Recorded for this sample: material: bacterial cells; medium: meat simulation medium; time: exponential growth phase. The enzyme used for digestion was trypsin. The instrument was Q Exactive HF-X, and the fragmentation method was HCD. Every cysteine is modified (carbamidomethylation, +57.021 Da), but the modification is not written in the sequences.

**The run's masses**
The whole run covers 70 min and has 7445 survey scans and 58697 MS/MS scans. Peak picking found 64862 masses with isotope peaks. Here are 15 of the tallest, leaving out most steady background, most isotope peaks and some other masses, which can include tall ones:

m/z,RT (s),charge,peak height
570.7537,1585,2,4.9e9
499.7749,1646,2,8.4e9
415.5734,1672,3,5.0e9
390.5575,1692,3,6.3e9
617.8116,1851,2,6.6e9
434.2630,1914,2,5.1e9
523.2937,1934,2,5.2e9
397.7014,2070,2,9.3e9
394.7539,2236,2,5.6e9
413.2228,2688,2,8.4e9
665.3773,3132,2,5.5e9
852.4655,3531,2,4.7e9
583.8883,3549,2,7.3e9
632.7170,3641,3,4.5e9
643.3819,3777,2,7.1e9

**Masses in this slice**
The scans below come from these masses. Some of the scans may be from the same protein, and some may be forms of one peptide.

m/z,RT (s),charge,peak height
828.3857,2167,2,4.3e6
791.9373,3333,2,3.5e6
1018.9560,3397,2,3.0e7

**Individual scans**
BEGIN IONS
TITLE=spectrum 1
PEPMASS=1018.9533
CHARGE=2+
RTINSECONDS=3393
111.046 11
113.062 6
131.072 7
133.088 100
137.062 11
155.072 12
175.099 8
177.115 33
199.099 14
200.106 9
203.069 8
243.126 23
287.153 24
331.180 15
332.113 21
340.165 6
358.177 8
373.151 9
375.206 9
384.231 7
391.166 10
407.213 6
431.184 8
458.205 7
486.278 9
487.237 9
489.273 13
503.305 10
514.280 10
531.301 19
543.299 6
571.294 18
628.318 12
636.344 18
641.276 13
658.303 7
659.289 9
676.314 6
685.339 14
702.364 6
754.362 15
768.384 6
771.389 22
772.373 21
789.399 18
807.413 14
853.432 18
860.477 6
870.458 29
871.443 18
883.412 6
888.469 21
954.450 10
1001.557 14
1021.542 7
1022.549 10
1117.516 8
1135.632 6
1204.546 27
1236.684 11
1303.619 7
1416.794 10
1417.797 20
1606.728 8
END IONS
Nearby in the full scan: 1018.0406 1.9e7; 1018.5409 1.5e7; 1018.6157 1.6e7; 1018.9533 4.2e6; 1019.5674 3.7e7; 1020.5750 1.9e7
Peptide: SDEVSDTVSYADVFDTMR - 90%
Annotated peaks: 1204.546 y10; 332.113 b3; 954.450 y8; 203.069 b2; 1606.728 y14; 1117.516 y9; 431.184 b4; 1303.619 y11; 768.384 y6; 407.213 y3; 883.412 y7

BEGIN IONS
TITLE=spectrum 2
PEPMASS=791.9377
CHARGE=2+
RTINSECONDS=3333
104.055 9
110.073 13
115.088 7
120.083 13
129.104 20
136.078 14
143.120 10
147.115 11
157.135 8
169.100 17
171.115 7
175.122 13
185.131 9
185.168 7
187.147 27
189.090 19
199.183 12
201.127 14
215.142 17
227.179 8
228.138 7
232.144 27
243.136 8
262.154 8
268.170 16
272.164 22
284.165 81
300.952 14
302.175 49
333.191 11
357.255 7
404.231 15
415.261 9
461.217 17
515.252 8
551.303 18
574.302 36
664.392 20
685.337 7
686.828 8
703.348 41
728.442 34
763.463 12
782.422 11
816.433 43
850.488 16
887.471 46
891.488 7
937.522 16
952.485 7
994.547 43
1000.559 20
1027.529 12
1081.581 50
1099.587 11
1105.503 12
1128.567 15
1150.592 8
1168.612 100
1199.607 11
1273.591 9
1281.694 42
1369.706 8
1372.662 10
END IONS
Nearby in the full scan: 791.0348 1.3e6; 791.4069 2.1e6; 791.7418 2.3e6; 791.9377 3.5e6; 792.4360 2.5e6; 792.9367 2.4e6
Peptide: TSILSSGSSVLFAASR - 99%
Annotated peaks: 1168.612 y12; 284.165 b3-18; 1081.581 y11; 302.175 b3; 994.547 y10; 1281.694 y13; 664.392 y6; 189.090 b2; 551.303 y5; 937.522 y9; 850.488 y8; 404.231 y4; 201.127 internal SI; 120.083 imm F; 175.122 y1; 199.183 internal IL-28; 763.463 y7; 333.191 y3; 415.261 b4; 1150.592 y12-18; 227.179 internal IL; 262.154 y2

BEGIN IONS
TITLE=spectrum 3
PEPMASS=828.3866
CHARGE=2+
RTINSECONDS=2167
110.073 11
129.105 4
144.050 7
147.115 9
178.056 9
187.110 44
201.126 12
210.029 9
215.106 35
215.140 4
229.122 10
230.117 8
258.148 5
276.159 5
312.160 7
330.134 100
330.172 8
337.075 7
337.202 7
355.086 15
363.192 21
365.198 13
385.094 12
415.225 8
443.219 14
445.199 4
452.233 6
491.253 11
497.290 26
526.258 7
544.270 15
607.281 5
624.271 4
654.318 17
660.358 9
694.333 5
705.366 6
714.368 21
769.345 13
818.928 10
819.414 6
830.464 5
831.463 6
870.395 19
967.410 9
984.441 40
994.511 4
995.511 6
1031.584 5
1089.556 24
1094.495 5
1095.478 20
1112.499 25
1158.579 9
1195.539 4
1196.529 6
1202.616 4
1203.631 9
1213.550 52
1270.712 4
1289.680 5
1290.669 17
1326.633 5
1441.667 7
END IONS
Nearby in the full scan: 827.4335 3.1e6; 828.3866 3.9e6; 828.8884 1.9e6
Peptide: DVDLTQNTDYQSEK - 99%
Annotated peaks: 330.134 b3; 1213.550 y10; 187.110 a2; 984.441 y8; 215.106 b2; 1112.499 y9; 363.192 y3; 1095.478 y9-17; 870.395 y7; 654.318 y5; 544.270 b5; 443.219 b4; 769.345 y6; 201.126 internal DL-28; 491.253 y4; 229.122 internal DL; 147.115 y1; 967.410 y8-17; 230.117 internal TQ; 330.172 internal DLT; 415.225 a4; 312.160 internal DLT-18; 1441.667 y12; 526.258 b5-18; 1196.529 y10-17; 1094.495 y9-18; 258.148 y2-18; 1326.633 y11; 607.281 y10^2; 276.159 y2; 129.105 y1-18; 215.140 internal LT; 1195.539 y10-18
Probable second peptide in the scan: AGVHSGDSIAVYPPQR/2 at m/z 827.43, with 365.198 b4; 452.233 b5; 497.290 y4; 660.358 y5; 830.464 y7; 994.511 b11

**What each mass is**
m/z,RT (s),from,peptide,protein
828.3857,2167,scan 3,DVDLTQNTDYQSEK,Amino acid permease (A0A1D2LCL5)
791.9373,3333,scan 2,TSILSSGSSVLFAASR,Amino acid permease (A0A1D2LCL5)
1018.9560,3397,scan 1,SDEVSDTVSYADVFDTMR,folB

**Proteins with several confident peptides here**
- Scans 2 and 3: 2 peptides of Amino acid permease (CNY62_11345, A0A1D2LCL5). These scans cover residues 297-312 and 468-481 of its 481 residues.